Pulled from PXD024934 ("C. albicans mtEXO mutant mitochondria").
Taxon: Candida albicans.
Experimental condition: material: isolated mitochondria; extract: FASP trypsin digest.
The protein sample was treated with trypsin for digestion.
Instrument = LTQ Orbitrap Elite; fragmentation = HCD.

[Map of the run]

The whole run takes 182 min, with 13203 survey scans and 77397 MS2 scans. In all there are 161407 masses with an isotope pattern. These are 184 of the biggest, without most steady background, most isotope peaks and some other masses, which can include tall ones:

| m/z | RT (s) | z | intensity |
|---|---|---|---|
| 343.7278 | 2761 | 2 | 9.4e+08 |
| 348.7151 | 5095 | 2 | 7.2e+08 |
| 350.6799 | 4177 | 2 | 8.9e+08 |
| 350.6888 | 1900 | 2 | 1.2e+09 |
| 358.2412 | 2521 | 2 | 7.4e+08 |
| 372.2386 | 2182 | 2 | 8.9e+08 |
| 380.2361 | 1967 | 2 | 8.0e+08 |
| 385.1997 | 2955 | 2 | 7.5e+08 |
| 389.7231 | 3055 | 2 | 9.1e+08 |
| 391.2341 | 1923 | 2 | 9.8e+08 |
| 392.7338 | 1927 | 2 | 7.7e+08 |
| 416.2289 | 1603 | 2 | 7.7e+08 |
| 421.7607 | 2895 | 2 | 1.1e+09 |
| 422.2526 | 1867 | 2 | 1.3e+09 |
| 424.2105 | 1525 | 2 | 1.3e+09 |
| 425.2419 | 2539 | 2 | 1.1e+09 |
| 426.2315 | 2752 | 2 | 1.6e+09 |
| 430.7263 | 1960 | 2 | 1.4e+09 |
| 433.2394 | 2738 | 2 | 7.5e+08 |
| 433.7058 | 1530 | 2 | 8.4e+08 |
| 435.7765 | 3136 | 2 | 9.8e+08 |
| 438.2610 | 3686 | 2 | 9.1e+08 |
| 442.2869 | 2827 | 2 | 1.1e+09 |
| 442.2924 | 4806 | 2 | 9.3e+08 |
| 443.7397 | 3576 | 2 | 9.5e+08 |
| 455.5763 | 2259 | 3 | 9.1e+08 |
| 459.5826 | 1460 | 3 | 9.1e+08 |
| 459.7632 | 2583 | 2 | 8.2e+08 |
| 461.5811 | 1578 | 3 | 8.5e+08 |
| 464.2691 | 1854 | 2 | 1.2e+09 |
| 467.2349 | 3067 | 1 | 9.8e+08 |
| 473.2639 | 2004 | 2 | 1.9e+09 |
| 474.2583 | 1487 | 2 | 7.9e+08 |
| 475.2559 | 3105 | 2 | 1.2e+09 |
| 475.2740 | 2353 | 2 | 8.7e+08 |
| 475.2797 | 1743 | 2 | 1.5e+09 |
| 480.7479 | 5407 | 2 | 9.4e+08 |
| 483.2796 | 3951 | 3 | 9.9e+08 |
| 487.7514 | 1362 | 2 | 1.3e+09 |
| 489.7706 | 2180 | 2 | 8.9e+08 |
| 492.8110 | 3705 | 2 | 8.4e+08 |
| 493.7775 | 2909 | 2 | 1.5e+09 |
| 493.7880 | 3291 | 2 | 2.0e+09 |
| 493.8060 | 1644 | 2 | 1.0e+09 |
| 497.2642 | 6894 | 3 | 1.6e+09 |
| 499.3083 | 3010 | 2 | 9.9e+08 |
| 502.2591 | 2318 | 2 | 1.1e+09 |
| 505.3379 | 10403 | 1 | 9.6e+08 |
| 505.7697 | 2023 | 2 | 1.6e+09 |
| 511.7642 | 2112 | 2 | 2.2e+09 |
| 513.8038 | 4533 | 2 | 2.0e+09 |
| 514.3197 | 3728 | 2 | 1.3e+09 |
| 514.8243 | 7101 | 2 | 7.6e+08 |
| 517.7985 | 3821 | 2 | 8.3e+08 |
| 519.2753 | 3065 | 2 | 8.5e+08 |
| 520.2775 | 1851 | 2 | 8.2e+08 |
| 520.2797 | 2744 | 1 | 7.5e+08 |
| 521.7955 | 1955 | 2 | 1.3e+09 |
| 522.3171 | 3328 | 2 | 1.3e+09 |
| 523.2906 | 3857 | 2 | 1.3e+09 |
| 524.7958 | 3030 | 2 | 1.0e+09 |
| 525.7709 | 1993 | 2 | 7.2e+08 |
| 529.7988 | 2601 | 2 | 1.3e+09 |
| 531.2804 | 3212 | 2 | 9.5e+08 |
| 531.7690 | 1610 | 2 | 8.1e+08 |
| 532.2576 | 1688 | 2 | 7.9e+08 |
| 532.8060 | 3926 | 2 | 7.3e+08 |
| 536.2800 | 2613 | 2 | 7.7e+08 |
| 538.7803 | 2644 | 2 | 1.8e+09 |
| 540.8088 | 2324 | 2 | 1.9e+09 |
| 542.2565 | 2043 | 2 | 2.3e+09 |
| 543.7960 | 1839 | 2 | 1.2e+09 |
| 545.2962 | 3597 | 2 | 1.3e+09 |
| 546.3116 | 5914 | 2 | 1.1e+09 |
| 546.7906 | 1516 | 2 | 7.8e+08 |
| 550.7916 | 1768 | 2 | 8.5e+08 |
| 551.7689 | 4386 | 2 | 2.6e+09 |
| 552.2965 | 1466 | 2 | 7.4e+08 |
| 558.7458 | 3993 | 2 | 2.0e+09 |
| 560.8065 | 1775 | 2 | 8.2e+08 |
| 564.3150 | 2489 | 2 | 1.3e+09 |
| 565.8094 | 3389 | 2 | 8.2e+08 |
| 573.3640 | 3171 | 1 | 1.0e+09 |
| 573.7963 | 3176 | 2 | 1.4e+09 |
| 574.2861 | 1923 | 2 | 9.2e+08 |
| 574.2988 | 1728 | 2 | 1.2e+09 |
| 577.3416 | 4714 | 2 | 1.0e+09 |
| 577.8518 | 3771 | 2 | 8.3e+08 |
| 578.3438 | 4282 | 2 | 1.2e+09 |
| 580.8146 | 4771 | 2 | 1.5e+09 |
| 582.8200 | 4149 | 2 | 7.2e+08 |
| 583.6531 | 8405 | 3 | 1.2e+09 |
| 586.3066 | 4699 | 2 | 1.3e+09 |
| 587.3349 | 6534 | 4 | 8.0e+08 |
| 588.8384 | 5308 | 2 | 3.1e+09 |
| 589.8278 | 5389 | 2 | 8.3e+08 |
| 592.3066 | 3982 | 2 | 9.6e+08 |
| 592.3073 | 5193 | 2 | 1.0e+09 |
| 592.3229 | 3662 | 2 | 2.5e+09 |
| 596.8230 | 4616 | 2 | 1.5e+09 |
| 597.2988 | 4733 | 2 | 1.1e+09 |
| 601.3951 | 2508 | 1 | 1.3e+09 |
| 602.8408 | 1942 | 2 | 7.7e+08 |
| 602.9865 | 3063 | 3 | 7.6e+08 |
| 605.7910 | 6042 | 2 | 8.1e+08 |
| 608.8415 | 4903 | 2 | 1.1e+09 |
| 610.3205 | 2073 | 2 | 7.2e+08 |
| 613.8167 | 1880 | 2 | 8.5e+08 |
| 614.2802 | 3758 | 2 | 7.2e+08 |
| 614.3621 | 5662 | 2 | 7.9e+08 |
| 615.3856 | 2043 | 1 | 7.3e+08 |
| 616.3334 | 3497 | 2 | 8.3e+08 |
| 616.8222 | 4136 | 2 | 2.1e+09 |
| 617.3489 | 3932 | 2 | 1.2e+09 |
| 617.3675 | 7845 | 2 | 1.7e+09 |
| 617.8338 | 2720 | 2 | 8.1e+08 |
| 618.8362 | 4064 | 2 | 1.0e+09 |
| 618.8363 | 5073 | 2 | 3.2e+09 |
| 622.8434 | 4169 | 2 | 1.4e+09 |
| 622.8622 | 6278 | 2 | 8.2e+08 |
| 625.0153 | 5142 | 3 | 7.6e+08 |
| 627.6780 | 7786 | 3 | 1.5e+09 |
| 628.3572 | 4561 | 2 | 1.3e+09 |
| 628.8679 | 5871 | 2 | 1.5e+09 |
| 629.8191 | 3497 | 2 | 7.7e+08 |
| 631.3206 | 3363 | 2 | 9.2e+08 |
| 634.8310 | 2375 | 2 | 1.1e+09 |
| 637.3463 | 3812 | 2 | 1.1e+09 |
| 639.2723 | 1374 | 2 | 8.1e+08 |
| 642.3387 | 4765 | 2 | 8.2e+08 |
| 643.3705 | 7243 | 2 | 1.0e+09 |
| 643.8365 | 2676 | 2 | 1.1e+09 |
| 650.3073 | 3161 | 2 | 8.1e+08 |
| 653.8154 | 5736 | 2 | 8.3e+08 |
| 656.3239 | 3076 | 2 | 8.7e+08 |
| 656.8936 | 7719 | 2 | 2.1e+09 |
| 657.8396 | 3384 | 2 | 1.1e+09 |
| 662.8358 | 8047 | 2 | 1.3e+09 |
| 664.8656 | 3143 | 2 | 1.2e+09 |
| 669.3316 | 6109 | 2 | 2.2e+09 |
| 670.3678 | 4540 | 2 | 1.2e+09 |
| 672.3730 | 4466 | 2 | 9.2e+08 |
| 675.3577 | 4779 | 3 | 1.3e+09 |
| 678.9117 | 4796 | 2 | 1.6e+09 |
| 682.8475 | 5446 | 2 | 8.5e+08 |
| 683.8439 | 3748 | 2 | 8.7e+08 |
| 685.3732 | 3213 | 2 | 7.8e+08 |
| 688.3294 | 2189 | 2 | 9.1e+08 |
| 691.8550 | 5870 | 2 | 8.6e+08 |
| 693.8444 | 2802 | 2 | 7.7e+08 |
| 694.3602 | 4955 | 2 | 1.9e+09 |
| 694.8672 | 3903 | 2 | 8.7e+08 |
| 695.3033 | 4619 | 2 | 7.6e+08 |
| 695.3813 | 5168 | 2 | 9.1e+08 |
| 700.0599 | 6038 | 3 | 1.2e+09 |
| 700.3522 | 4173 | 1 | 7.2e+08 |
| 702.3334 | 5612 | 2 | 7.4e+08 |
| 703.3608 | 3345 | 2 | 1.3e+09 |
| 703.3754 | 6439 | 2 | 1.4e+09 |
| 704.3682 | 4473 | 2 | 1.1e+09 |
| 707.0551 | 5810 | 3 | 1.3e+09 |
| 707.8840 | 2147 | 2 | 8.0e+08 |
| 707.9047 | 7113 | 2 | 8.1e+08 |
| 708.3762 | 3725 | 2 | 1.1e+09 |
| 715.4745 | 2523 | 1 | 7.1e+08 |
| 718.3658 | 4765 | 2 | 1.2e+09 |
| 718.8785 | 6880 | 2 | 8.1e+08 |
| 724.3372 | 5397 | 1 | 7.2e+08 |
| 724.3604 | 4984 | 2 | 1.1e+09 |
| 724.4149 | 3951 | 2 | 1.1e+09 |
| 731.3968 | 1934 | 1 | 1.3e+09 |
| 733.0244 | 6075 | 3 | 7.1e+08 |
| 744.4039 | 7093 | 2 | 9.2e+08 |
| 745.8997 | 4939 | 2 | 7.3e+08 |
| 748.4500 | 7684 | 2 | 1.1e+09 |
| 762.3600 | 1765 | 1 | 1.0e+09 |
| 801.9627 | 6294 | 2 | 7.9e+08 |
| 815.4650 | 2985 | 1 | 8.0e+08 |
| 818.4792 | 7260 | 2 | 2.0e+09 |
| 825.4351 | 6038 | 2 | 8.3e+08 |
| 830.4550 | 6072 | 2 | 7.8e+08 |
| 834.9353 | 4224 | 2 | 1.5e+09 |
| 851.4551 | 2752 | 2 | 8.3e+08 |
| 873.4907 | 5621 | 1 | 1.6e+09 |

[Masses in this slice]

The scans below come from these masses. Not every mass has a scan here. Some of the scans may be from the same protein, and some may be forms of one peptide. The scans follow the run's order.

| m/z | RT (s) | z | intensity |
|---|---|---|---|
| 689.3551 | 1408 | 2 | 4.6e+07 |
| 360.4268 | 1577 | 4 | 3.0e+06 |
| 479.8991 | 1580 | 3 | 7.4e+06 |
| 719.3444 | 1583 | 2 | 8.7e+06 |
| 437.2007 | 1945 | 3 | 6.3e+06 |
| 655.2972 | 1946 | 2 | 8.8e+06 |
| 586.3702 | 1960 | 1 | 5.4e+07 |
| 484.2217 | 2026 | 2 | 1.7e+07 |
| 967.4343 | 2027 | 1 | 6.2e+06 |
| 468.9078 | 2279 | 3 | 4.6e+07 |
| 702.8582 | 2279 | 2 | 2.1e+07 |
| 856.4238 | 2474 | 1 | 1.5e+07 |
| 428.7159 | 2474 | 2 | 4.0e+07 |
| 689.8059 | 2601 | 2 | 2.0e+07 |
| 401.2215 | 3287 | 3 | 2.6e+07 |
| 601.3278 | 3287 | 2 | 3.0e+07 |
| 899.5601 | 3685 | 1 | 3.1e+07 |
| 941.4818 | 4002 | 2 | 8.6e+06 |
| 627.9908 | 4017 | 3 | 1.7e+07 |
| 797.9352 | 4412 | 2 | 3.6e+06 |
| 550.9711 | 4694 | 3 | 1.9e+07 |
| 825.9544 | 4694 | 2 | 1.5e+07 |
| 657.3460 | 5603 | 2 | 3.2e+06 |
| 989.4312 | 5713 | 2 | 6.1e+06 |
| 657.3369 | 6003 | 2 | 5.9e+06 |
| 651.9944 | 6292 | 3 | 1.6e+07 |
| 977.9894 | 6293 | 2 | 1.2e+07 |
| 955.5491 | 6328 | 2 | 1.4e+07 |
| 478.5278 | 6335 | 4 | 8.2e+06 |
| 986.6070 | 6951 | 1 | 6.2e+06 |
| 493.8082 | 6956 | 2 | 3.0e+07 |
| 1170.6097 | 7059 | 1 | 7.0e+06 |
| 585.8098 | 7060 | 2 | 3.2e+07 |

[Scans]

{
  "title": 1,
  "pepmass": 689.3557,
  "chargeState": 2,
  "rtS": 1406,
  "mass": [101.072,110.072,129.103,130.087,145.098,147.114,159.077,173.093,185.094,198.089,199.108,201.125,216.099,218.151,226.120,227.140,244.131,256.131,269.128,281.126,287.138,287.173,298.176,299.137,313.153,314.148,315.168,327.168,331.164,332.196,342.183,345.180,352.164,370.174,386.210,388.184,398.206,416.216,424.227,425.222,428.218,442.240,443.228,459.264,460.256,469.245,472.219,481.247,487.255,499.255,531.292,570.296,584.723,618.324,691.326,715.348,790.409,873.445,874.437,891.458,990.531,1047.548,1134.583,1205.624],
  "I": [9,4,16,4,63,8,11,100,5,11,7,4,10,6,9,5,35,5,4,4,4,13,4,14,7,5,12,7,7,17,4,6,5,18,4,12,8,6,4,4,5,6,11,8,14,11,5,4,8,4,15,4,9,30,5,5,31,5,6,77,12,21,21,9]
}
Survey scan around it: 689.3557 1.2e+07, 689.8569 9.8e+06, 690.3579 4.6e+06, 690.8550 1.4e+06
Top candidate: TAASGVTTASAQNAK (prob. 99%)
Peak annotations:
m/z 173.093: b2
m/z 891.458: y9
m/z 145.098: a2
m/z 244.131: b3
m/z 790.409: y8
m/z 618.324: y6
m/z 1047.548: y11
m/z 1134.583: y12
m/z 370.174: b5-H2O
m/z 332.196: y3
m/z 129.103: y1-H2O
m/z 531.292: y5
m/z 460.256: y4
m/z 388.184: b5
m/z 315.168: y3-NH3
m/z 990.531: y10
m/z 159.077: int. AS
m/z 469.245: b6-H2O
m/z 443.228: y4-NH3
m/z 198.089: int. ASG-H2O
m/z 216.099: int. ASG
m/z 226.120: b3-H2O
m/z 1205.624: y13
m/z 101.072: imm. Q
m/z 147.114: y1
m/z 487.255: b6
m/z 313.153: b4-H2O
m/z 331.164: b4
m/z 442.240: y4-H2O
m/z 345.180: int. SGVT
m/z 218.151: y2
m/z 874.437: y9-NH3
m/z 314.148: int. AQN
m/z 873.445: y9-H2O
m/z 287.138: int. SAQ
m/z 570.296: b7-H2O
m/z 201.125: y2-NH3
m/z 130.087: y1-NH3
m/z 269.128: int. SAQ-H2O

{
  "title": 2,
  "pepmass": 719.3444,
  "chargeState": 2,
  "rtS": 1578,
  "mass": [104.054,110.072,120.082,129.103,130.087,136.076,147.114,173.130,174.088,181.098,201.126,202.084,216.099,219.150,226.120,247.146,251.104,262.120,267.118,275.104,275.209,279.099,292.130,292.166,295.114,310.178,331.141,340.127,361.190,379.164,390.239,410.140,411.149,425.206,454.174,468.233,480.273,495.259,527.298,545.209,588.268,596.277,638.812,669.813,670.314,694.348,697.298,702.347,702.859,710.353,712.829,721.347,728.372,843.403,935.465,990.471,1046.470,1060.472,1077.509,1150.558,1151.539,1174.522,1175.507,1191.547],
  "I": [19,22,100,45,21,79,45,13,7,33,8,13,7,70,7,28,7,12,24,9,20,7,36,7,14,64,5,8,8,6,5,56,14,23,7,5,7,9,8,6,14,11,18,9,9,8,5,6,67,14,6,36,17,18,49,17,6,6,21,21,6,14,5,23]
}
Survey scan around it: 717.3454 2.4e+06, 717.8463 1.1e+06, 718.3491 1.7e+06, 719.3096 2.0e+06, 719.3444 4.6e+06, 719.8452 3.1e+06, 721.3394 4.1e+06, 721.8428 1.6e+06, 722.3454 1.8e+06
Top candidate: VFNSFDSNHDKK (prob. 99%)
Peak annotations:
m/z 120.082: imm. F
m/z 219.150: a2
m/z 129.103: y1-H2O
m/z 147.114: y1
m/z 247.146: b2
m/z 1191.547: y10
m/z 110.072: imm. H
m/z 1077.509: y9
m/z 130.087: y1-NH3
m/z 275.209: y2
m/z 843.403: y7
m/z 728.372: y6
m/z 990.471: y8
m/z 1174.522: y10-NH3
m/z 596.277: y10(2+)
m/z 670.314: y11(2+) isotope
m/z 669.813: y11(2+)
m/z 527.298: y4
m/z 361.190: b3
m/z 454.174: int. DSNH
m/z 1060.472: y9-NH3
m/z 390.239: y3

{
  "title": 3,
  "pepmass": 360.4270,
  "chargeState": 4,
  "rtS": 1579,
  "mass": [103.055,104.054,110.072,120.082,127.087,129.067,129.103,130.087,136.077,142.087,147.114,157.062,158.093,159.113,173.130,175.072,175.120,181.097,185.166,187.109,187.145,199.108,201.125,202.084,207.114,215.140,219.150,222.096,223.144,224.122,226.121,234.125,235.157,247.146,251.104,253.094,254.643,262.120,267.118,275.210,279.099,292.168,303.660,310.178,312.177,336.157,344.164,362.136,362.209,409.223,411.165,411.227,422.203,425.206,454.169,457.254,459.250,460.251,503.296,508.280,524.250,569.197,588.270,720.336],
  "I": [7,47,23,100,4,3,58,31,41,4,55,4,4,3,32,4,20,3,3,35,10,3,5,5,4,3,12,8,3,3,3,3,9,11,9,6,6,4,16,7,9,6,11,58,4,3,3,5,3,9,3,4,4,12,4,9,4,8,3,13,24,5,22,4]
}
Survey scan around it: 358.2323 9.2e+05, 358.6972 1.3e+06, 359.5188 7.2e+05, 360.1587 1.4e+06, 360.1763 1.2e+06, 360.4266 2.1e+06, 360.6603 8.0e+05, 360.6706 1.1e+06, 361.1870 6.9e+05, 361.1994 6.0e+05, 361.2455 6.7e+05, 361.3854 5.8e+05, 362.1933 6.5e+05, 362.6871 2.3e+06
Top candidate: VFNSFDSNHDKK with an M+1 precursor (prob. 30%) or IFTNNENEDSKK (prob. 10%)
The fragments do not clearly separate these candidates.
Peak annotations for the first candidate:
m/z 120.082: imm. F
m/z 129.103: y1-H2O
m/z 147.114: y1
m/z 187.109: y3-NH3(2+)
m/z 130.087: y1-NH3
m/z 110.072: imm. H
m/z 219.150: a2
m/z 247.146: b2
m/z 275.210: y2
m/z 454.169: int. DSNH
m/z 422.203: y7(2+)
m/z 344.164: b3-NH3

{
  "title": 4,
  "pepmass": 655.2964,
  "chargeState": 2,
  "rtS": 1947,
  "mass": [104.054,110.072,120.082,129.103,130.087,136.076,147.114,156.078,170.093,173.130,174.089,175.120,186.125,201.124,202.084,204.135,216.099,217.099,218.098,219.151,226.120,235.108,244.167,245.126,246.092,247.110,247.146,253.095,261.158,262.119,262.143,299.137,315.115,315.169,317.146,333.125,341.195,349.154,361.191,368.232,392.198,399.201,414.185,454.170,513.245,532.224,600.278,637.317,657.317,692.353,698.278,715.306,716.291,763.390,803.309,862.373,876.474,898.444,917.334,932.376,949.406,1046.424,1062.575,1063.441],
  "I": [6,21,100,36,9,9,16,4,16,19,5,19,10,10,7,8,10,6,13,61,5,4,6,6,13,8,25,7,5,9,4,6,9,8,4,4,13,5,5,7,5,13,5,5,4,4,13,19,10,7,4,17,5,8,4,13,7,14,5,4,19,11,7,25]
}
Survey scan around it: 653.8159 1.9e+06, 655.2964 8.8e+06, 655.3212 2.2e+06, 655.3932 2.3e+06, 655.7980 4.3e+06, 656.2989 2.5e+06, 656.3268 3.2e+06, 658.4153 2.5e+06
Compared with scan 2, this peptide measures about 128.10 Da lighter. Recurring here: that scan's b2, b3 and y1. Shifted by that mass: that scan's y3 to 262.143 (y2 here), y4 to 399.201 (y3 here), y6 to 600.278 (y5 here), y7 to 715.306 (y6 here), y8 to 862.373 (y7 here).
Top candidate: VFNSFDSNHDK (prob. 99%)
Peak annotations:
m/z 120.082: imm. F
m/z 219.151: a2
m/z 129.103: y1-H2O
m/z 247.146: b2
m/z 110.072: imm. H
m/z 949.406: y8
m/z 715.306: y6
m/z 147.114: y1
m/z 399.201: y3
m/z 862.373: y7
m/z 600.278: y5
m/z 1046.424: y9-NH3
m/z 262.119: int. FN
m/z 130.087: y1-NH3
m/z 202.084: int. NS
m/z 253.095: int. HD
m/z 217.099: int. SF-H2O
m/z 174.089: int. NS-CO
m/z 361.191: b3
m/z 454.170: int. DSNH
m/z 349.154: y6-H2O(2+)
m/z 513.245: y4
m/z 932.376: y8-NH3
m/z 532.224: y9(2+)
m/z 698.278: y6-NH3
m/z 235.108: int. SF
m/z 262.143: y2

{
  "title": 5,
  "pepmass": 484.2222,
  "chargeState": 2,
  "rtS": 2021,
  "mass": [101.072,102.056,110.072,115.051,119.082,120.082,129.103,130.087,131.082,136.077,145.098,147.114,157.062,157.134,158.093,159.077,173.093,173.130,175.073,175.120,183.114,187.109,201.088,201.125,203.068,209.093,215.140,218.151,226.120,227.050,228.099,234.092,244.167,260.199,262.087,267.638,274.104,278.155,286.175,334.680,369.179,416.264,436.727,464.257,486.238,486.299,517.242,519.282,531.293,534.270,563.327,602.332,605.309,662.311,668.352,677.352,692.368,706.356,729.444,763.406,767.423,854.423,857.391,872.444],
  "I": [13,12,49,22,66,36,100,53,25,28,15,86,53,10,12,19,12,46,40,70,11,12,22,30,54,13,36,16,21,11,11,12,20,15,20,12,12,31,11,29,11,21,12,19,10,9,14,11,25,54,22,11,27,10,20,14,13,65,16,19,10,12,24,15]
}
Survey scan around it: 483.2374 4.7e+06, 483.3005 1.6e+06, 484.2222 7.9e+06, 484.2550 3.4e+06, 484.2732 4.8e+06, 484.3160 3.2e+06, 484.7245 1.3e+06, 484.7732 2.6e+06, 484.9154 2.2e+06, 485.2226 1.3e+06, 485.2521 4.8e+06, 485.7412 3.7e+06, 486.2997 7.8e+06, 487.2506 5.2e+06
Top candidate: TC[Carbamidomethyl]TAPFDR (prob. 99%)
Peak annotations:
m/z 175.120: y1
m/z 706.356: y6
m/z 534.270: y4
m/z 120.082: imm. F
m/z 605.309: y5
m/z 262.087: b2
m/z 517.242: y4-NH3
m/z 267.638: y4(2+)
m/z 158.093: y1-NH3
m/z 234.092: a2
Probably mixed in: SDAEVSVMK, 2+, precursor 483.24. Ions: y1 147.114, b2 203.068, b3 274.104, y2 278.155, y4 464.257, y5 563.327, y6 692.368, y7 763.406

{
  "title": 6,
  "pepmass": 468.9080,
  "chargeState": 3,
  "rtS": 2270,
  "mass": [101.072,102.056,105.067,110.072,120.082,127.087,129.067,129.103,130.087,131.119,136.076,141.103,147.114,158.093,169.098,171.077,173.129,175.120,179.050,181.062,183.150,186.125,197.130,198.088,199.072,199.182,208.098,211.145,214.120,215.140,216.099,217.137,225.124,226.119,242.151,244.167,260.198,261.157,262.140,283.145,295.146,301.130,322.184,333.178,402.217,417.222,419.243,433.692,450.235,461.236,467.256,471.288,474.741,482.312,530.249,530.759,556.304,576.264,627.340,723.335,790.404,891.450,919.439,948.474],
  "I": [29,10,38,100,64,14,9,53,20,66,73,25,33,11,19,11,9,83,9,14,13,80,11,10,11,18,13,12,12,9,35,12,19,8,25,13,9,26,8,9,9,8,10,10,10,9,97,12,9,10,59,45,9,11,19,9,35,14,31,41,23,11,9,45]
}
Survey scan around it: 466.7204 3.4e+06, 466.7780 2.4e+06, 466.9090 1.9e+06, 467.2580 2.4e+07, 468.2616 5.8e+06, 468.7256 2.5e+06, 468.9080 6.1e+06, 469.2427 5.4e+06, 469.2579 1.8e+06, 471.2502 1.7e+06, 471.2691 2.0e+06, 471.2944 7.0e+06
Top candidate: LQSQGTYAHPFR (prob. 99%)
Peak annotations:
m/z 110.072: imm. H
m/z 419.243: y3
m/z 175.120: y1
m/z 136.076: imm. Y
m/z 120.082: imm. F
m/z 948.474: y8
m/z 216.099: int. QS
m/z 556.304: y4
m/z 627.340: y5
m/z 101.072: imm. Q
m/z 242.151: b2
m/z 790.404: y6
m/z 225.124: b2-NH3
m/z 158.093: y1-NH3
m/z 891.450: y7
m/z 198.088: int. QS-H2O
m/z 402.217: y3-NH3
m/z 474.741: y8(2+)

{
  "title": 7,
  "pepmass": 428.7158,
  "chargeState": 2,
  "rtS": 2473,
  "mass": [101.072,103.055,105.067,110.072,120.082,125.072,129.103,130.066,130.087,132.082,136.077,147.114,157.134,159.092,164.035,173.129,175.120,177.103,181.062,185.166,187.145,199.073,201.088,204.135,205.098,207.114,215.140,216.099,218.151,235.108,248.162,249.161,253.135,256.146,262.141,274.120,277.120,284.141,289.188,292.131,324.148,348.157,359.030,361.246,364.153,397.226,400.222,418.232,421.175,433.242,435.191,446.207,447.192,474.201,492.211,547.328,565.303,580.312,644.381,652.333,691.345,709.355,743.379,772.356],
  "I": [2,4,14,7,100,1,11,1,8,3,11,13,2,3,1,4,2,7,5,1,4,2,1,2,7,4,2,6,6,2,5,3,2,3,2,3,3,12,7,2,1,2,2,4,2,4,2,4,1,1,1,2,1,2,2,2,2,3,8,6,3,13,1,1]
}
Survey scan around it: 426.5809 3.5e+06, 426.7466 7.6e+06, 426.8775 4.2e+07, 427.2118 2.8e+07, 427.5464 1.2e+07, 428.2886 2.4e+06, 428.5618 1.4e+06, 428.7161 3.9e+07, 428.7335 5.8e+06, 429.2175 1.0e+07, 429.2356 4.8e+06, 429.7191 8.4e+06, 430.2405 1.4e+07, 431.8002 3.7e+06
Top candidate: FGSFEAAK (prob. 99%)
Peak annotations:
m/z 120.082: imm. F
m/z 147.114: y1
m/z 709.355: y7
m/z 129.103: y1-H2O
m/z 130.087: y1-NH3
m/z 289.188: y3
m/z 177.103: a2
m/z 205.098: b2
m/z 218.151: y2
m/z 652.333: y6
m/z 418.232: y4
m/z 207.114: int. SF-CO
m/z 277.120: int. FE
m/z 274.120: b3-H2O
m/z 691.345: y7-H2O
m/z 364.153: int. SFE
m/z 565.303: y5
m/z 235.108: int. SF
m/z 400.222: y4-H2O
m/z 348.157: int. FEA
m/z 292.131: b3
m/z 421.175: int. GSFE
m/z 435.191: int. SFEA
m/z 201.088: int. EA

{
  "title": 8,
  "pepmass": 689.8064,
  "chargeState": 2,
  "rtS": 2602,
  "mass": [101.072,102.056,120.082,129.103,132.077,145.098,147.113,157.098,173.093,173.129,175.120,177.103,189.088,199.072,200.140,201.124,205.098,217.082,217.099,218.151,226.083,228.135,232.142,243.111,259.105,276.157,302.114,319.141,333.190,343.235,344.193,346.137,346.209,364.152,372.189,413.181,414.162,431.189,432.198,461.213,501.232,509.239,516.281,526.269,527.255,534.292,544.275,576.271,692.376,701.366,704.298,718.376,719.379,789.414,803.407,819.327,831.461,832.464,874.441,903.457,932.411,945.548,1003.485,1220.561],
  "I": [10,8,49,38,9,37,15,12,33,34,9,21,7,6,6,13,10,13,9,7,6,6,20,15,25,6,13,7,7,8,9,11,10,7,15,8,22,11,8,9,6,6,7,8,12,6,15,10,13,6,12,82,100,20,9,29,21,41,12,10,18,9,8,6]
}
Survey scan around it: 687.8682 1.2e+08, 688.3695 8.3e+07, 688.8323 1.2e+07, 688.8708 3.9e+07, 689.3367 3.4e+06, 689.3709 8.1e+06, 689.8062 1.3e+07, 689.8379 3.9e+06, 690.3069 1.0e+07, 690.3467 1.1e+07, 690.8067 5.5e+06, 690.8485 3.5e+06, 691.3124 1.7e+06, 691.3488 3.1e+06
Top candidate: GFNQLDQDNDGR (prob. 99%)
Peak annotations:
m/z 120.082: imm. F
m/z 819.327: y7
m/z 177.103: a2
m/z 232.142: y2
m/z 932.411: y8
m/z 302.114: b3-NH3
m/z 704.298: y6
m/z 101.072: imm. Q
m/z 205.098: b2
m/z 461.213: y4
m/z 175.120: y1
m/z 319.141: b3
Probably mixed in: GVSEEANLNETGR, 2+, precursor 688.33. Ions: b2 157.098, y3 333.190, y7 803.407, y8 874.441, y9 1003.485

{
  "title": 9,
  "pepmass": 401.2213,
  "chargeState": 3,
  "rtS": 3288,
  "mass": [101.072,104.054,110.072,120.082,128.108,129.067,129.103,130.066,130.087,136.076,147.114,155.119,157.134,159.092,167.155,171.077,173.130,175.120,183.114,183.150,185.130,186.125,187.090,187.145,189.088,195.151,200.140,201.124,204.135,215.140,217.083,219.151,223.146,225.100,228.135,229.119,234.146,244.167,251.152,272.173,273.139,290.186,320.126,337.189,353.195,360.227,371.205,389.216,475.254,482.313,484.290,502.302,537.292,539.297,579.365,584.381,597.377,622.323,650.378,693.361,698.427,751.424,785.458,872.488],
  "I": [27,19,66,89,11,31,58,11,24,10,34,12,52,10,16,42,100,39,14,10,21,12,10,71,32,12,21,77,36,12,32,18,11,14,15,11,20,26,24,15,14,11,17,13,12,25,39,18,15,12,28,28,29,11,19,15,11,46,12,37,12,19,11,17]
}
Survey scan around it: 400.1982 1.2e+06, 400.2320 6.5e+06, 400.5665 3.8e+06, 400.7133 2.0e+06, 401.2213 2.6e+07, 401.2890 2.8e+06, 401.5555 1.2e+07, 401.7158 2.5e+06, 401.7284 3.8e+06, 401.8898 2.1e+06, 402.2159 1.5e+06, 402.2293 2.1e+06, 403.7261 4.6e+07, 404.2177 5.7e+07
Top candidate: TDLSSTILHSK (prob. 99%)
Peak annotations:
m/z 110.072: imm. H
m/z 129.103: y1-H2O
m/z 371.205: y3
m/z 147.114: y1
m/z 217.083: b2
m/z 189.088: a2
m/z 484.290: y4
m/z 130.087: y1-NH3
m/z 234.146: y2
m/z 579.365: y5-H2O
m/z 872.488: y8
m/z 698.427: y6
m/z 353.195: y3-H2O
m/z 290.186: y5-H2O(2+)
m/z 597.377: y5
m/z 785.458: y7

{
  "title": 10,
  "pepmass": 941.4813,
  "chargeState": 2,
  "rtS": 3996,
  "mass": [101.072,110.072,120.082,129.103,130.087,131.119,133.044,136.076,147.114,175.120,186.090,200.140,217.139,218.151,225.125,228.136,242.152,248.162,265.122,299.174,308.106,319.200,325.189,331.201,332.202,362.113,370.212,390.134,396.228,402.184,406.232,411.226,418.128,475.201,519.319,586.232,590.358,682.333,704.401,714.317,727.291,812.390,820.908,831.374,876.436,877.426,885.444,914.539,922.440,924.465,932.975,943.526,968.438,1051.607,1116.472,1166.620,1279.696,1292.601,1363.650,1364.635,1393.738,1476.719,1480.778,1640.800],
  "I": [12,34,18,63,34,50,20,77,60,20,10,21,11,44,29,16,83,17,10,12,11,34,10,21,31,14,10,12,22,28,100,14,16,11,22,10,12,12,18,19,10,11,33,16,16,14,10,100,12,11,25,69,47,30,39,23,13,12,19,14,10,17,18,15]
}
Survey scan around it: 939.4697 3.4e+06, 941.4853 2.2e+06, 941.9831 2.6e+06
Top candidate: LQC[Carbamidomethyl]SNLDHPLNAISTAK (prob. 99%)
Peak annotations:
m/z 406.232: y4
m/z 914.539: y9
m/z 242.152: b2
m/z 129.103: y1-H2O
m/z 147.114: y1
m/z 968.438: b8
m/z 218.151: y2
m/z 319.200: y3
m/z 110.072: imm. H
m/z 130.087: y1-NH3
m/z 820.908: y15(2+)
m/z 1051.607: y10
m/z 225.125: b2-NH3
m/z 402.184: b3
m/z 932.975: prec-NH3(2+)
m/z 1166.620: y11
m/z 396.228: int. PLNA
m/z 519.319: y5
m/z 200.140: y2-H2O
m/z 133.044: imm. C(cam)
m/z 1363.650: b12
m/z 704.401: y7
m/z 1480.778: y14
m/z 1476.719: b13
m/z 228.136: int. NL
m/z 831.374: b7
m/z 876.436: y16-NH3(2+)
m/z 1640.800: y15
m/z 362.113: int. C[Carbamidomethyl]SN
m/z 1279.696: y12
m/z 682.333: b12(2+)
m/z 101.072: imm. Q
m/z 590.358: y6
m/z 1292.601: b11
m/z 299.174: int. LNA
m/z 812.390: y15-NH3(2+)
m/z 475.201: int. C[Carbamidomethyl]SNL
m/z 1393.738: y13
m/z 586.232: b5-NH3
m/z 186.090: int. NA
m/z 325.189: int. PLN

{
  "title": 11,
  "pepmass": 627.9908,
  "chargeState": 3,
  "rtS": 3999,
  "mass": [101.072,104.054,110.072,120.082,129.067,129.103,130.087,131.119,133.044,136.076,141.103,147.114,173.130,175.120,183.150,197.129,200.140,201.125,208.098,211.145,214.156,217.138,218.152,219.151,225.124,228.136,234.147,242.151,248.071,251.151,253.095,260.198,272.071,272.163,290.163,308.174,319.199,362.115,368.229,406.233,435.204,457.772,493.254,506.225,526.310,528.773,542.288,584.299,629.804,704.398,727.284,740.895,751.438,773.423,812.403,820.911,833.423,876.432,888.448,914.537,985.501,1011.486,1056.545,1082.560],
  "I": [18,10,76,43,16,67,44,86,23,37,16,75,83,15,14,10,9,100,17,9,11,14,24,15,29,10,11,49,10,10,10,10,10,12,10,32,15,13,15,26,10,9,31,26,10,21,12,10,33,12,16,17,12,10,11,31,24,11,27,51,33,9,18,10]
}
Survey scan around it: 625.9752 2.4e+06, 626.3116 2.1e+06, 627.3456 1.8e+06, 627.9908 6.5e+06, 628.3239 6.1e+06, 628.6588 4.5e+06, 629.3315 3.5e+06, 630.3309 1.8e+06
Same neutral mass as scan 10, at another charge and at about the same time. Recurring here: scan 10's b2, y1, y2, y3, y4, y7, y9 and y15(2+).
Top candidate: LQC[Carbamidomethyl]SNLDHPLNAISTAK (prob. 99%)
Peak annotations:
m/z 201.125: y2-NH3
m/z 110.072: imm. H
m/z 147.114: y1
m/z 129.103: y1-H2O
m/z 914.537: y9
m/z 242.151: b2
m/z 130.087: y1-NH3
m/z 820.911: y15(2+)
m/z 225.124: b2-NH3
m/z 406.233: y4
m/z 218.152: y2
m/z 133.044: imm. C(cam)
m/z 101.072: imm. Q
m/z 740.895: y14(2+)
m/z 319.199: y3
m/z 362.115: int. C[Carbamidomethyl]SN
m/z 704.398: y7
m/z 272.163: int. AIS
m/z 812.403: y15-NH3(2+)
m/z 876.432: y16-NH3(2+)
m/z 214.156: a2
m/z 457.772: y9(2+)
m/z 200.140: y2-H2O

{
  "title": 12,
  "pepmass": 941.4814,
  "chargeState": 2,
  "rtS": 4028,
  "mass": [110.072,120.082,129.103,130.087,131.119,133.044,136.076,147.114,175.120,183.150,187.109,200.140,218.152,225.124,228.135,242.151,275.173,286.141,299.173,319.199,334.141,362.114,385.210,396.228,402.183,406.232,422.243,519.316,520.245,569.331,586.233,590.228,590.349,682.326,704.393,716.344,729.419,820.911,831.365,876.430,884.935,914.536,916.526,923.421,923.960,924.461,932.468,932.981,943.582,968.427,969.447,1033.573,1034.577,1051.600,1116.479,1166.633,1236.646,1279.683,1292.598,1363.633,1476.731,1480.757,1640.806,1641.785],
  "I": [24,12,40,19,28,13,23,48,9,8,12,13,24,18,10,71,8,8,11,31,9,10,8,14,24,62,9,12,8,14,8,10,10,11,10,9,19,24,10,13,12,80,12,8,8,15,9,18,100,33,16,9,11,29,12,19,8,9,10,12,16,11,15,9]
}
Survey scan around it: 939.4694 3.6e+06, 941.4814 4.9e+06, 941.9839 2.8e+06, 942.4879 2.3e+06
Same precursor as scan 10. Shared peaks include scan 10's y7, y9, y10, y11, y12, y14, y15 and y15(2+).
Top candidate: LQC[Carbamidomethyl]SNLDHPLNAISTAK (prob. 99%)
Peak annotations:
m/z 914.536: y9
m/z 242.151: b2
m/z 406.232: y4
m/z 147.114: y1
m/z 129.103: y1-H2O
m/z 968.427: b8
m/z 319.199: y3
m/z 1051.600: y10
m/z 218.152: y2
m/z 110.072: imm. H
m/z 820.911: y15(2+)
m/z 402.183: b3
m/z 1166.633: y11
m/z 130.087: y1-NH3
m/z 932.981: prec-NH3(2+)
m/z 225.124: b2-NH3
m/z 1476.731: b13
m/z 1640.806: y15
m/z 396.228: int. PLNA
m/z 200.140: y2-H2O
m/z 133.044: imm. C(cam)
m/z 876.430: y16-NH3(2+)
m/z 1363.633: b12
m/z 884.935: y16(2+)
m/z 519.316: y5
m/z 682.326: b12(2+)
m/z 299.173: int. LNA
m/z 1480.757: y14
m/z 1034.577: y10-NH3
m/z 228.135: int. NL
m/z 590.349: y6
m/z 1292.598: b11
m/z 704.393: y7
m/z 831.365: b7
m/z 362.114: int. C[Carbamidomethyl]SN
m/z 1279.683: y12
m/z 1033.573: y10-H2O
m/z 932.468: prec-H2O(2+)
m/z 716.344: b6
m/z 586.233: b5-NH3

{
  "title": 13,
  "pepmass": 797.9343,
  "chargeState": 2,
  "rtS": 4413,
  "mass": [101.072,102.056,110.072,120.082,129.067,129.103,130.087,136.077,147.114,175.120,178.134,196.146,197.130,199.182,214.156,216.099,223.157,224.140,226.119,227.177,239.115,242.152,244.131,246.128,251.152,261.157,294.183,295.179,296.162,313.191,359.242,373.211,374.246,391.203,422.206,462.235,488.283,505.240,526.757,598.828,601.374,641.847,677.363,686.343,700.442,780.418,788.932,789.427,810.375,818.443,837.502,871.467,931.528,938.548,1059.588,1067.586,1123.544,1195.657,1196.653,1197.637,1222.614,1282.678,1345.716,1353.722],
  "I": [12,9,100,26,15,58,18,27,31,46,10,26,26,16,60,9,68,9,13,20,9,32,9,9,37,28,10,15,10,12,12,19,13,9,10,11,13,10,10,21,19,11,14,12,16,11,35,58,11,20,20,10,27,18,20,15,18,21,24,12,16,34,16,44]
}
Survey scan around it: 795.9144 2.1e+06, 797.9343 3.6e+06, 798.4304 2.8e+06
Top candidate: QIASGAETHVIEALR (prob. 99%)
Peak annotations:
m/z 110.072: imm. H
m/z 214.156: a2
m/z 789.427: prec-NH3(2+)
m/z 175.120: y1
m/z 1353.722: y13
m/z 788.932: prec-H2O(2+)
m/z 1282.678: y12
m/z 242.152: b2
m/z 1196.653: y11 isotope
m/z 1195.657: y11
m/z 837.502: y7
m/z 601.374: y5
m/z 938.548: y8
m/z 700.442: y6
m/z 295.179: b3-H2O
m/z 129.067: int. GA
m/z 1067.586: y9
m/z 677.363: y13(2+)
m/z 488.283: y4
m/z 313.191: b3
m/z 359.242: y3
m/z 101.072: a1
m/z 641.847: y12(2+)
m/z 296.162: b3-NH3
m/z 216.099: int. ASG
m/z 224.140: b2-H2O
m/z 239.115: int. TH
m/z 102.056: imm. E

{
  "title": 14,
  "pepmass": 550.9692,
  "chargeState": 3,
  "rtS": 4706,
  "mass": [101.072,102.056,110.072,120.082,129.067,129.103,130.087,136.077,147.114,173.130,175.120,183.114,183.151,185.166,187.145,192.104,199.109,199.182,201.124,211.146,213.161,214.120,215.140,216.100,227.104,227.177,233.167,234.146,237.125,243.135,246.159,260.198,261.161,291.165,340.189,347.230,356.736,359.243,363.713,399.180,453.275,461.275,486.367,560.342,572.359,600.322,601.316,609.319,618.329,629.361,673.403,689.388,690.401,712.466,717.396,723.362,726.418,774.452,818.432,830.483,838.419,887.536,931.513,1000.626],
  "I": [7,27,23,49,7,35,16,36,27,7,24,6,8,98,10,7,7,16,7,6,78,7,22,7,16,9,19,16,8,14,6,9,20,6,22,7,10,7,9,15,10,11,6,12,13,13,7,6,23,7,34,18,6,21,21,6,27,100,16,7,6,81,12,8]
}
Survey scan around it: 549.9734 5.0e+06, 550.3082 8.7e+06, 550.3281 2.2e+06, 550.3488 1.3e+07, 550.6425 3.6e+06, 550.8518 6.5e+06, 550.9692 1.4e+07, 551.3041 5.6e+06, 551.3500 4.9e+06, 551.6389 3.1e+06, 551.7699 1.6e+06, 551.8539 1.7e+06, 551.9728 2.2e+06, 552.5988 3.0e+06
Top candidate: FNHPINESPELLLK (prob. 99%)
Peak annotations:
m/z 120.082: imm. F
m/z 129.103: y1-H2O
m/z 102.056: imm. E
m/z 147.114: y1
m/z 110.072: imm. H
m/z 712.466: y6
m/z 130.087: y1-NH3
m/z 399.180: b3
m/z 187.145: y3(2+)
m/z 356.736: y6(2+)
m/z 260.198: y2
m/z 609.319: b5
m/z 723.362: b6
m/z 486.367: y4

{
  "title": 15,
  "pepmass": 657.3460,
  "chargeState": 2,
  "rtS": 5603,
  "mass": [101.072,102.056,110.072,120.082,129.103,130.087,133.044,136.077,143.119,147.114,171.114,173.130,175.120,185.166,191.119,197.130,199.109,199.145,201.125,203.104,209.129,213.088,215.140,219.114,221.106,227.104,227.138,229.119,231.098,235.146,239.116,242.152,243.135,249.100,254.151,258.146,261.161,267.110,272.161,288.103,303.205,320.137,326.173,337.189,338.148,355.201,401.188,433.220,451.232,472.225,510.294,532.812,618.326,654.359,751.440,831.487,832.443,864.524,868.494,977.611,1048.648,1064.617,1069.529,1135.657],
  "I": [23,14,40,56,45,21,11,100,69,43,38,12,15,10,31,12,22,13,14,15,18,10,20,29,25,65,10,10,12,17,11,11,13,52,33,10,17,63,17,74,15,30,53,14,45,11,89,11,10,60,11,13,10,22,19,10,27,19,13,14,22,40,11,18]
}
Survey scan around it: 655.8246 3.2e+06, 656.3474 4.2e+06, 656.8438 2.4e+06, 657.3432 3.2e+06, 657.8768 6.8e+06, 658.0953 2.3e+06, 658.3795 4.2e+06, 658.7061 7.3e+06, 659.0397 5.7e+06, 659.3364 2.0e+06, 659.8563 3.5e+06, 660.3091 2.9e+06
Top candidate: AFYVGNGLNVMK with an M+1 precursor (prob. 45%)
Peak annotations:
m/z 136.077: imm. Y
m/z 120.082: imm. F
m/z 129.103: y1-H2O
m/z 147.114: y1
m/z 191.119: a2
m/z 219.114: b2
m/z 832.443: y8
m/z 130.087: y1-NH3

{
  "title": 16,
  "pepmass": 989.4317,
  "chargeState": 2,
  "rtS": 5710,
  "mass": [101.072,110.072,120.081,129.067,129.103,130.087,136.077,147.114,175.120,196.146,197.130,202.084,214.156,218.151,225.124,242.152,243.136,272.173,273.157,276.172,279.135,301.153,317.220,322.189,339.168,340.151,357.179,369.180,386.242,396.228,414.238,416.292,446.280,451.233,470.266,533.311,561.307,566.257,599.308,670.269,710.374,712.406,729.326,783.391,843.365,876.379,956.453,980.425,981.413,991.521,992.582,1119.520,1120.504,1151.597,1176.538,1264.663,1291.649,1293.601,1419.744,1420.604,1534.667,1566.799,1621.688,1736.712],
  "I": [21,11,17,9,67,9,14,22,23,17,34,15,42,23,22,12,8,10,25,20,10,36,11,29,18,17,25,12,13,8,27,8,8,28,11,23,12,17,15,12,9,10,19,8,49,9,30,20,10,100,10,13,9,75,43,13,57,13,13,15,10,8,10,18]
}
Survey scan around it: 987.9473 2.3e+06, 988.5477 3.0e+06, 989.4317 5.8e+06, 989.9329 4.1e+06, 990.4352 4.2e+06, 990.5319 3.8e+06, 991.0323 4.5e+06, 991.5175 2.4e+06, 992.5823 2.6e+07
Top candidate: QLDSNEDGYINYDEFR (prob. 99%)
Peak annotations:
m/z 843.365: y6
m/z 1176.538: y9
m/z 214.156: a2
m/z 956.453: y7
m/z 322.189: y2
m/z 451.233: y3
m/z 357.179: b3
m/z 175.120: y1
m/z 225.124: b2-NH3
m/z 101.072: a1
m/z 980.425: prec-H2O(2+)
m/z 729.326: y5
m/z 1736.712: y14
m/z 339.168: b3-H2O
m/z 120.081: imm. F
m/z 340.151: b3-NH3
m/z 566.257: y4
m/z 1420.604: y11
m/z 136.077: imm. Y
m/z 1119.520: y8
m/z 670.269: b6-NH3
m/z 242.152: b2
m/z 1534.667: y12
m/z 1621.688: y13

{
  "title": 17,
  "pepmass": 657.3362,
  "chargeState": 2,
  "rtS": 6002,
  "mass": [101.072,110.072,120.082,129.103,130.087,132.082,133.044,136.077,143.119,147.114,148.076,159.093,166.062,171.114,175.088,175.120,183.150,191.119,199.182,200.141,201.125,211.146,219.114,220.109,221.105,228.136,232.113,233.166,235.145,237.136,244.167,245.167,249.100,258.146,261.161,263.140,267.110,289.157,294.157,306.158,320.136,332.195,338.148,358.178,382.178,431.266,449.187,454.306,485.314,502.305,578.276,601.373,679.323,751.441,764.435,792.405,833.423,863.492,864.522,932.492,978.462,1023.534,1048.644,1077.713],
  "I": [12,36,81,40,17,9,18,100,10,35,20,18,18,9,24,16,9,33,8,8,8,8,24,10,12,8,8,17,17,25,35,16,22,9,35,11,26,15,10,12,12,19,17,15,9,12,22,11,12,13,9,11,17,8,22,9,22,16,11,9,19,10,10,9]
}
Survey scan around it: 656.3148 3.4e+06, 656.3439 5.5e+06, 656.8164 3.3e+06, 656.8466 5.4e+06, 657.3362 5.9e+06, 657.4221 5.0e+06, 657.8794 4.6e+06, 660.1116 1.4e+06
Top candidate: AFYVGN[Deamidated]GLNVMK (prob. 45%) or AFYVGNGLN[Deamidated]VMK (prob. 5%)
The peaks do not settle the modification site.
Peak annotations for the first candidate:
m/z 136.077: imm. Y
m/z 120.082: imm. F
m/z 129.103: y1-H2O
m/z 147.114: y1
m/z 191.119: a2
m/z 219.114: b2
m/z 833.423: y8
m/z 130.087: y1-NH3
m/z 382.178: b3
m/z 932.492: y9

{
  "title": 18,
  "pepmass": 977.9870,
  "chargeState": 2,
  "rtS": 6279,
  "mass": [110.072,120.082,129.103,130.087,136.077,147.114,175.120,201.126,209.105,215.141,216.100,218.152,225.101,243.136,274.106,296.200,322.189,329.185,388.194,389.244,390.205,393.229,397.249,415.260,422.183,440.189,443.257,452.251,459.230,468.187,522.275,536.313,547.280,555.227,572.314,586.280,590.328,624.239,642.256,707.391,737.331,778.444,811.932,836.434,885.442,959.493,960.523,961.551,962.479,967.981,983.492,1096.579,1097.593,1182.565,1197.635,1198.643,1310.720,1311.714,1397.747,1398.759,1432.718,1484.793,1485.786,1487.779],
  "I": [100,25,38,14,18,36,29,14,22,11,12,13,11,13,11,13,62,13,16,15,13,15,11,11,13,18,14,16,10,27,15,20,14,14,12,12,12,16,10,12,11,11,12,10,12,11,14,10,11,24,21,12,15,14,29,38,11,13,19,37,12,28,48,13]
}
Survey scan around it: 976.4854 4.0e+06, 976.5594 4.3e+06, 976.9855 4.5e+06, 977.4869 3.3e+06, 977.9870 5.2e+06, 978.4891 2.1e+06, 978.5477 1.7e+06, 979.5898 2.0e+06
Top candidate: LAHAEMEQAAELLAEEAK with an M+1 precursor (prob. 85%)
Peak annotations:
m/z 110.072: imm. H
m/z 322.189: b3
m/z 129.103: y1-H2O
m/z 147.114: y1
m/z 393.229: b4
m/z 522.275: b5
m/z 130.087: y1-NH3
m/z 547.280: y5
m/z 201.126: y2-NH3
m/z 218.152: y2
m/z 329.185: y3-H2O
m/z 885.442: y16(2+)
m/z 1432.718: y13

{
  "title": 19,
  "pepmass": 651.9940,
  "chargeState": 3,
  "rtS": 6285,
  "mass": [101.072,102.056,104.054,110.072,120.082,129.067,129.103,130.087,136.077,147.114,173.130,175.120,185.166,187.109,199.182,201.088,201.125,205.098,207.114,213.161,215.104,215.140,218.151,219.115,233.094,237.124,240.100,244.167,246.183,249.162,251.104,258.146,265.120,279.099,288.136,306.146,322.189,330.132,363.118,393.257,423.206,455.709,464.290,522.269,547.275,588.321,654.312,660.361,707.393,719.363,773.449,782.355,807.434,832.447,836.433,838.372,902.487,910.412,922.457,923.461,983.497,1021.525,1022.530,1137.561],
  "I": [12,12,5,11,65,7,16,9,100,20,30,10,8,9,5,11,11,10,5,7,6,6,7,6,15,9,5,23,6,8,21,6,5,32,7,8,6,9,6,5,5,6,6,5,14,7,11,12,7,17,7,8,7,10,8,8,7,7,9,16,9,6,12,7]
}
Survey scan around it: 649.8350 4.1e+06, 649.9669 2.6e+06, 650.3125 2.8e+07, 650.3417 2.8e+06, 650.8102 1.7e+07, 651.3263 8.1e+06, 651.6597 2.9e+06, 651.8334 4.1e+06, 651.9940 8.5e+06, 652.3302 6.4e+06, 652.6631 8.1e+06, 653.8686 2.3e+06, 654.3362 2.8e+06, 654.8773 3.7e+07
Top candidate: LAHAEMEQAAELLAEEAK (prob. 99%)
Peak annotations:
m/z 147.114: y1
m/z 129.103: y1-H2O
m/z 547.275: y5
m/z 101.072: imm. Q
m/z 660.361: y6
m/z 102.056: imm. E
m/z 201.125: y2-NH3
m/z 110.072: imm. H
m/z 130.087: y1-NH3
m/z 782.355: b7
m/z 773.449: y7
m/z 218.151: y2
m/z 902.487: y8
m/z 910.412: b8
m/z 322.189: b3
m/z 455.709: b8(2+)
m/z 104.054: imm. M
m/z 522.269: b5
Probably mixed in: FGTYIMAC[Carbamidomethyl]LPK, 2+, precursor 650.83. Ions: b2 205.098, y2 244.167, b3 306.146, y5 588.321, y6 719.363, y7 832.447

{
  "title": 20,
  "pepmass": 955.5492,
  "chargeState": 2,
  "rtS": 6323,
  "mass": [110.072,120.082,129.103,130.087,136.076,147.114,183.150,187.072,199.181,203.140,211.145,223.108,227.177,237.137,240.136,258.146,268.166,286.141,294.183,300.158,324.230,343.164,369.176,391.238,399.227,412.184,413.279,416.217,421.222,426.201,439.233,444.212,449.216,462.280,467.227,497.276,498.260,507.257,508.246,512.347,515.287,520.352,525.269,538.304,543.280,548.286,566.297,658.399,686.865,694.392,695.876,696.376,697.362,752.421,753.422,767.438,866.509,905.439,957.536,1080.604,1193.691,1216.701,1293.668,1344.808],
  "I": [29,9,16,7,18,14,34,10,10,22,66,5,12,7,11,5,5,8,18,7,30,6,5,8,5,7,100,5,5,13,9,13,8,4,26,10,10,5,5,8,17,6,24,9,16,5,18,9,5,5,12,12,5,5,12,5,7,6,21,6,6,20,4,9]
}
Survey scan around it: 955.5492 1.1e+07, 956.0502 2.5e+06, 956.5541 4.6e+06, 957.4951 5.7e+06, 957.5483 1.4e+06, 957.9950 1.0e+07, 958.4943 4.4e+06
Top candidate: ESLHVKPSVANIDLLFK (prob. 90%)
Peak annotations:
m/z 110.072: imm. H
m/z 467.227: b4
m/z 1216.701: y11
m/z 566.297: b5
m/z 294.183: y2
m/z 129.103: y1-H2O
m/z 147.114: y1
m/z 696.376: b13(2+) isotope
m/z 695.876: b13(2+)
m/z 240.136: int. SVA-H2O
m/z 1344.808: y12
m/z 120.082: imm. F
m/z 439.233: a4
m/z 538.304: a5
m/z 449.216: b4-H2O
m/z 130.087: y1-NH3
m/z 343.164: int. NID
m/z 520.352: y4
m/z 694.392: b6
m/z 686.865: b13-H2O(2+)
m/z 752.421: b14(2+)
m/z 548.286: b5-H2O
m/z 258.146: int. SVA

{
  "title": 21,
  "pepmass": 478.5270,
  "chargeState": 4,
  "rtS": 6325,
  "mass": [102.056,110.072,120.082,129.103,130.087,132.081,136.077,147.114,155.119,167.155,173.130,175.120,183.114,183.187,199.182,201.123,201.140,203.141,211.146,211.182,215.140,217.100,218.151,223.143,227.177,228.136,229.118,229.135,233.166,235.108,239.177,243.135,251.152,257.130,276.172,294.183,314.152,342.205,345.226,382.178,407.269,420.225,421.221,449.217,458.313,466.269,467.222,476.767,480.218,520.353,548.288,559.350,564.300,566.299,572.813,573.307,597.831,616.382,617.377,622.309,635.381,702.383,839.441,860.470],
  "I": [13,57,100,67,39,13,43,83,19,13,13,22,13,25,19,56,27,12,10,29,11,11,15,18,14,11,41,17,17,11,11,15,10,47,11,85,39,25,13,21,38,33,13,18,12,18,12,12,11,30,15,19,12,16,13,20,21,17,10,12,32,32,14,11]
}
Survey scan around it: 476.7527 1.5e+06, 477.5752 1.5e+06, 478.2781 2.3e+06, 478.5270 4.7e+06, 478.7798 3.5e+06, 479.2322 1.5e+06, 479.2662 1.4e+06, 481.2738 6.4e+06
Top candidate: ESLHVKPSVANIDLLFK with an M+1 precursor (prob. 90%)
Peak annotations:
m/z 120.082: imm. F
m/z 294.183: y2
m/z 147.114: y1
m/z 129.103: y1-H2O
m/z 110.072: imm. H
m/z 130.087: y1-NH3
m/z 407.269: y3
m/z 635.381: y5
m/z 520.353: y4
m/z 342.205: int. IDL
m/z 573.307: b11-NH3(2+)
m/z 449.217: b4-H2O
m/z 566.299: b5
m/z 548.288: b5-H2O
m/z 102.056: a1
m/z 572.813: b11-H2O(2+)
m/z 276.172: y2-H2O
m/z 860.470: b8-H2O

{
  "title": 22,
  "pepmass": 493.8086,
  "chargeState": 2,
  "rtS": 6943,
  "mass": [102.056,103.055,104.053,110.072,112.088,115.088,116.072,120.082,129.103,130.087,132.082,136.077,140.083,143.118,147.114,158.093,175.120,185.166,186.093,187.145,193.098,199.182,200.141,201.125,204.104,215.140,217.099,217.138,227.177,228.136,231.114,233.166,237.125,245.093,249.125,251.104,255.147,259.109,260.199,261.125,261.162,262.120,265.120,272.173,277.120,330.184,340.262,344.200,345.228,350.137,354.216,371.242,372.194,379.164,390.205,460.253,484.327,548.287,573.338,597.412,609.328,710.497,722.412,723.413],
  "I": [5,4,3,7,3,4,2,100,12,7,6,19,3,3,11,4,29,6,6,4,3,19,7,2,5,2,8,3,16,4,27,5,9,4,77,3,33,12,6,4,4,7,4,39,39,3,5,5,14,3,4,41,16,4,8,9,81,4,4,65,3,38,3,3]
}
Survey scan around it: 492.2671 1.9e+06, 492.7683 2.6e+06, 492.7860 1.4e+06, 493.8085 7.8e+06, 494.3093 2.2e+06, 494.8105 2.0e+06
Top candidate: EFLLLVPR (prob. 99%)
Peak annotations:
m/z 120.082: imm. F
m/z 484.327: y4
m/z 249.125: a2
m/z 597.412: y5
m/z 371.242: y3
m/z 272.173: y2
m/z 277.120: b2
m/z 710.497: y6
m/z 255.147: y2-NH3
m/z 175.120: y1
m/z 199.182: int. LL-CO
m/z 372.194: b3-H2O
m/z 227.177: int. LL
m/z 259.109: b2-H2O
m/z 390.205: b3
m/z 102.056: a1
m/z 233.166: int. FL-CO
m/z 340.262: int. LLL
m/z 158.093: y1-NH3
m/z 354.216: y3-NH3
m/z 261.162: int. FL
m/z 112.088: imm. R-NH3

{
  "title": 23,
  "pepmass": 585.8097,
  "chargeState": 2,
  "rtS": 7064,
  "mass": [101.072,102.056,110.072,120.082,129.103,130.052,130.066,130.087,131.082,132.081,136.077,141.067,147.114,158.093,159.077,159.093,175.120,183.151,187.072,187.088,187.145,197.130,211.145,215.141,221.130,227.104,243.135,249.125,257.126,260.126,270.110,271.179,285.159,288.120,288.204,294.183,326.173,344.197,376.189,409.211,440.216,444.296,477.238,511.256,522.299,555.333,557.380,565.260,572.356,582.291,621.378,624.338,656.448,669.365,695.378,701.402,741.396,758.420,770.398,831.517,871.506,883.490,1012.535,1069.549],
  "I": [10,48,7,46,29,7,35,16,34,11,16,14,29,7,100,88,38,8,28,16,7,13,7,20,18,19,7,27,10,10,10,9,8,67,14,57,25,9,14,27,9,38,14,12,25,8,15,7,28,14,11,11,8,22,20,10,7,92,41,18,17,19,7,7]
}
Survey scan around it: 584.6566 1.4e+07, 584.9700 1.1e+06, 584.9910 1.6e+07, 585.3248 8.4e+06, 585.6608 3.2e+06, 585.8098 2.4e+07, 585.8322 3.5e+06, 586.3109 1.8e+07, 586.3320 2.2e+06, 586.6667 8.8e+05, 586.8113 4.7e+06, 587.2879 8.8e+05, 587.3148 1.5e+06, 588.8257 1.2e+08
Top candidate: TGEITFLDFK (prob. 99%)
Peak annotations:
m/z 159.077: b2
m/z 288.120: b3
m/z 294.183: y2
m/z 102.056: imm. E
m/z 120.082: imm. F
m/z 131.082: a2
m/z 129.103: y1-H2O
m/z 147.114: y1
m/z 409.211: y3
m/z 522.299: y4
m/z 669.365: y5
m/z 883.490: y7
m/z 130.087: y1-NH3
m/z 477.238: int. TFLD
m/z 141.067: b2-H2O
m/z 376.189: int. FLD
m/z 270.110: b3-H2O
m/z 260.126: a3
m/z 1012.535: y8
Probably mixed in: IPEVNAAWLGEQGVIR, 3+, precursor 584.66. Ions: y1 175.120, b2 211.145, y2 288.204, y4 444.296, y5 572.356, b6 624.338, b7 695.378, y6 701.402, y7 758.420, y8 871.506

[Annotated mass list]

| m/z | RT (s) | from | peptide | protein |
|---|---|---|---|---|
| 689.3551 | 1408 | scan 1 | TAASGVTTASAQNAK | Mitochondrial thiamine pyrophosphate carrier 1 (Q59YC3) |
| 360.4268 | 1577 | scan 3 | VFNSFDSNHDKK with an M+1 precursor (only a guess) | Mitochondrial thiamine pyrophosphate carrier 1 (Q59YC3), if the peptide is right |
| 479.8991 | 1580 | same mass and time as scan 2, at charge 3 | VFNSFDSNHDKK | Mitochondrial thiamine pyrophosphate carrier 1 (Q59YC3) |
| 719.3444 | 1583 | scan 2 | VFNSFDSNHDKK | Mitochondrial thiamine pyrophosphate carrier 1 (Q59YC3) |
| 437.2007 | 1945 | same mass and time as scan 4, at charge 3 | VFNSFDSNHDK | Mitochondrial thiamine pyrophosphate carrier 1 (Q59YC3) |
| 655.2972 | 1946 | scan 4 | VFNSFDSNHDK | Mitochondrial thiamine pyrophosphate carrier 1 (Q59YC3) |
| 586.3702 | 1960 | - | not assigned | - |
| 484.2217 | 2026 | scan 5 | TC[Carbamidomethyl]TAPFDR | Mitochondrial thiamine pyrophosphate carrier 1 (Q59YC3) |
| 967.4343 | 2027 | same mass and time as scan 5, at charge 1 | TC[Carbamidomethyl]TAPFDR | Mitochondrial thiamine pyrophosphate carrier 1 (Q59YC3) |
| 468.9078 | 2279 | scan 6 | LQSQGTYAHPFR | Mitochondrial thiamine pyrophosphate carrier 1 (Q59YC3) |
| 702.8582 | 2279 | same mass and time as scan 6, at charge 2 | LQSQGTYAHPFR | Mitochondrial thiamine pyrophosphate carrier 1 (Q59YC3) |
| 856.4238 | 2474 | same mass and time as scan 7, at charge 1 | FGSFEAAK | Mitochondrial thiamine pyrophosphate carrier 1 (Q59YC3) |
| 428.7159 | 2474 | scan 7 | FGSFEAAK | Mitochondrial thiamine pyrophosphate carrier 1 (Q59YC3) |
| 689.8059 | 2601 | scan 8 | GFNQLDQDNDGR | Mitochondrial thiamine pyrophosphate carrier 1 (Q59YC3) |
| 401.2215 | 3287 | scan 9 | TDLSSTILHSK | Mitochondrial thiamine pyrophosphate carrier 1 (Q59YC3) |
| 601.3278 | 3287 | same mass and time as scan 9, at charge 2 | TDLSSTILHSK | Mitochondrial thiamine pyrophosphate carrier 1 (Q59YC3) |
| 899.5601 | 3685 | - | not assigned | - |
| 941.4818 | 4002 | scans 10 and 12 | LQC[Carbamidomethyl]SNLDHPLNAISTAK | Mitochondrial thiamine pyrophosphate carrier 1 (Q59YC3) |
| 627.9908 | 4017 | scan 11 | LQC[Carbamidomethyl]SNLDHPLNAISTAK | Mitochondrial thiamine pyrophosphate carrier 1 (Q59YC3) |
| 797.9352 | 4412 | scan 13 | QIASGAETHVIEALR | Mitochondrial thiamine pyrophosphate carrier 1 (Q59YC3) |
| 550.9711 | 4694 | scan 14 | FNHPINESPELLLK | Mitochondrial thiamine pyrophosphate carrier 1 (Q59YC3) |
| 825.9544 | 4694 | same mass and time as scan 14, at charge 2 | FNHPINESPELLLK | Mitochondrial thiamine pyrophosphate carrier 1 (Q59YC3) |
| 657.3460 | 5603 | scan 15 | AFYVGNGLNVMK with an M+1 precursor (only a guess) | Mitochondrial thiamine pyrophosphate carrier 1 (Q59YC3), if the peptide is right |
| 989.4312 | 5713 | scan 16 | QLDSNEDGYINYDEFR | Mitochondrial thiamine pyrophosphate carrier 1 (Q59YC3) |
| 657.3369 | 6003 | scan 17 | AFYVGN[Deamidated]GLNVMK (only a guess) | Mitochondrial thiamine pyrophosphate carrier 1 (Q59YC3), if the peptide is right |
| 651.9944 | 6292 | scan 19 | LAHAEMEQAAELLAEEAK | Mitochondrial thiamine pyrophosphate carrier 1 (Q59YC3) |
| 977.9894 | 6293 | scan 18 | LAHAEMEQAAELLAEEAK with an M+1 precursor | Mitochondrial thiamine pyrophosphate carrier 1 (Q59YC3) |
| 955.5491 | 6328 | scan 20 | ESLHVKPSVANIDLLFK | Mitochondrial thiamine pyrophosphate carrier 1 (Q59YC3) |
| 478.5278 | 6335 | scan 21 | ESLHVKPSVANIDLLFK with an M+1 precursor | Mitochondrial thiamine pyrophosphate carrier 1 (Q59YC3) |
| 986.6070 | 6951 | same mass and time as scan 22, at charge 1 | EFLLLVPR | Mitochondrial thiamine pyrophosphate carrier 1 (Q59YC3) |
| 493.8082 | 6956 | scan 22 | EFLLLVPR | Mitochondrial thiamine pyrophosphate carrier 1 (Q59YC3) |
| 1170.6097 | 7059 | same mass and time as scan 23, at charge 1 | TGEITFLDFK | Mitochondrial thiamine pyrophosphate carrier 1 (Q59YC3) |
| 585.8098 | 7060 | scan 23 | TGEITFLDFK | Mitochondrial thiamine pyrophosphate carrier 1 (Q59YC3) |

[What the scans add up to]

- Scans 1, 2, 4, 5, 6, 7, 8, 9, 10, 11, 12, 13, 14, 16, 18, 19, 20, 21, 22 and 23: 16 peptides of Mitochondrial thiamine pyrophosphate carrier 1 (CAALFM_C209510CA, Q59YC3). These scans cover residues 58-67, 73-98, 118-129, 141-181, 231-238, 247-257, 263-277, 280-297, 307-321, 362-369, 414-430 and 512-523 of its 572 residues. Scans 3, 15 and 17 may belong here too.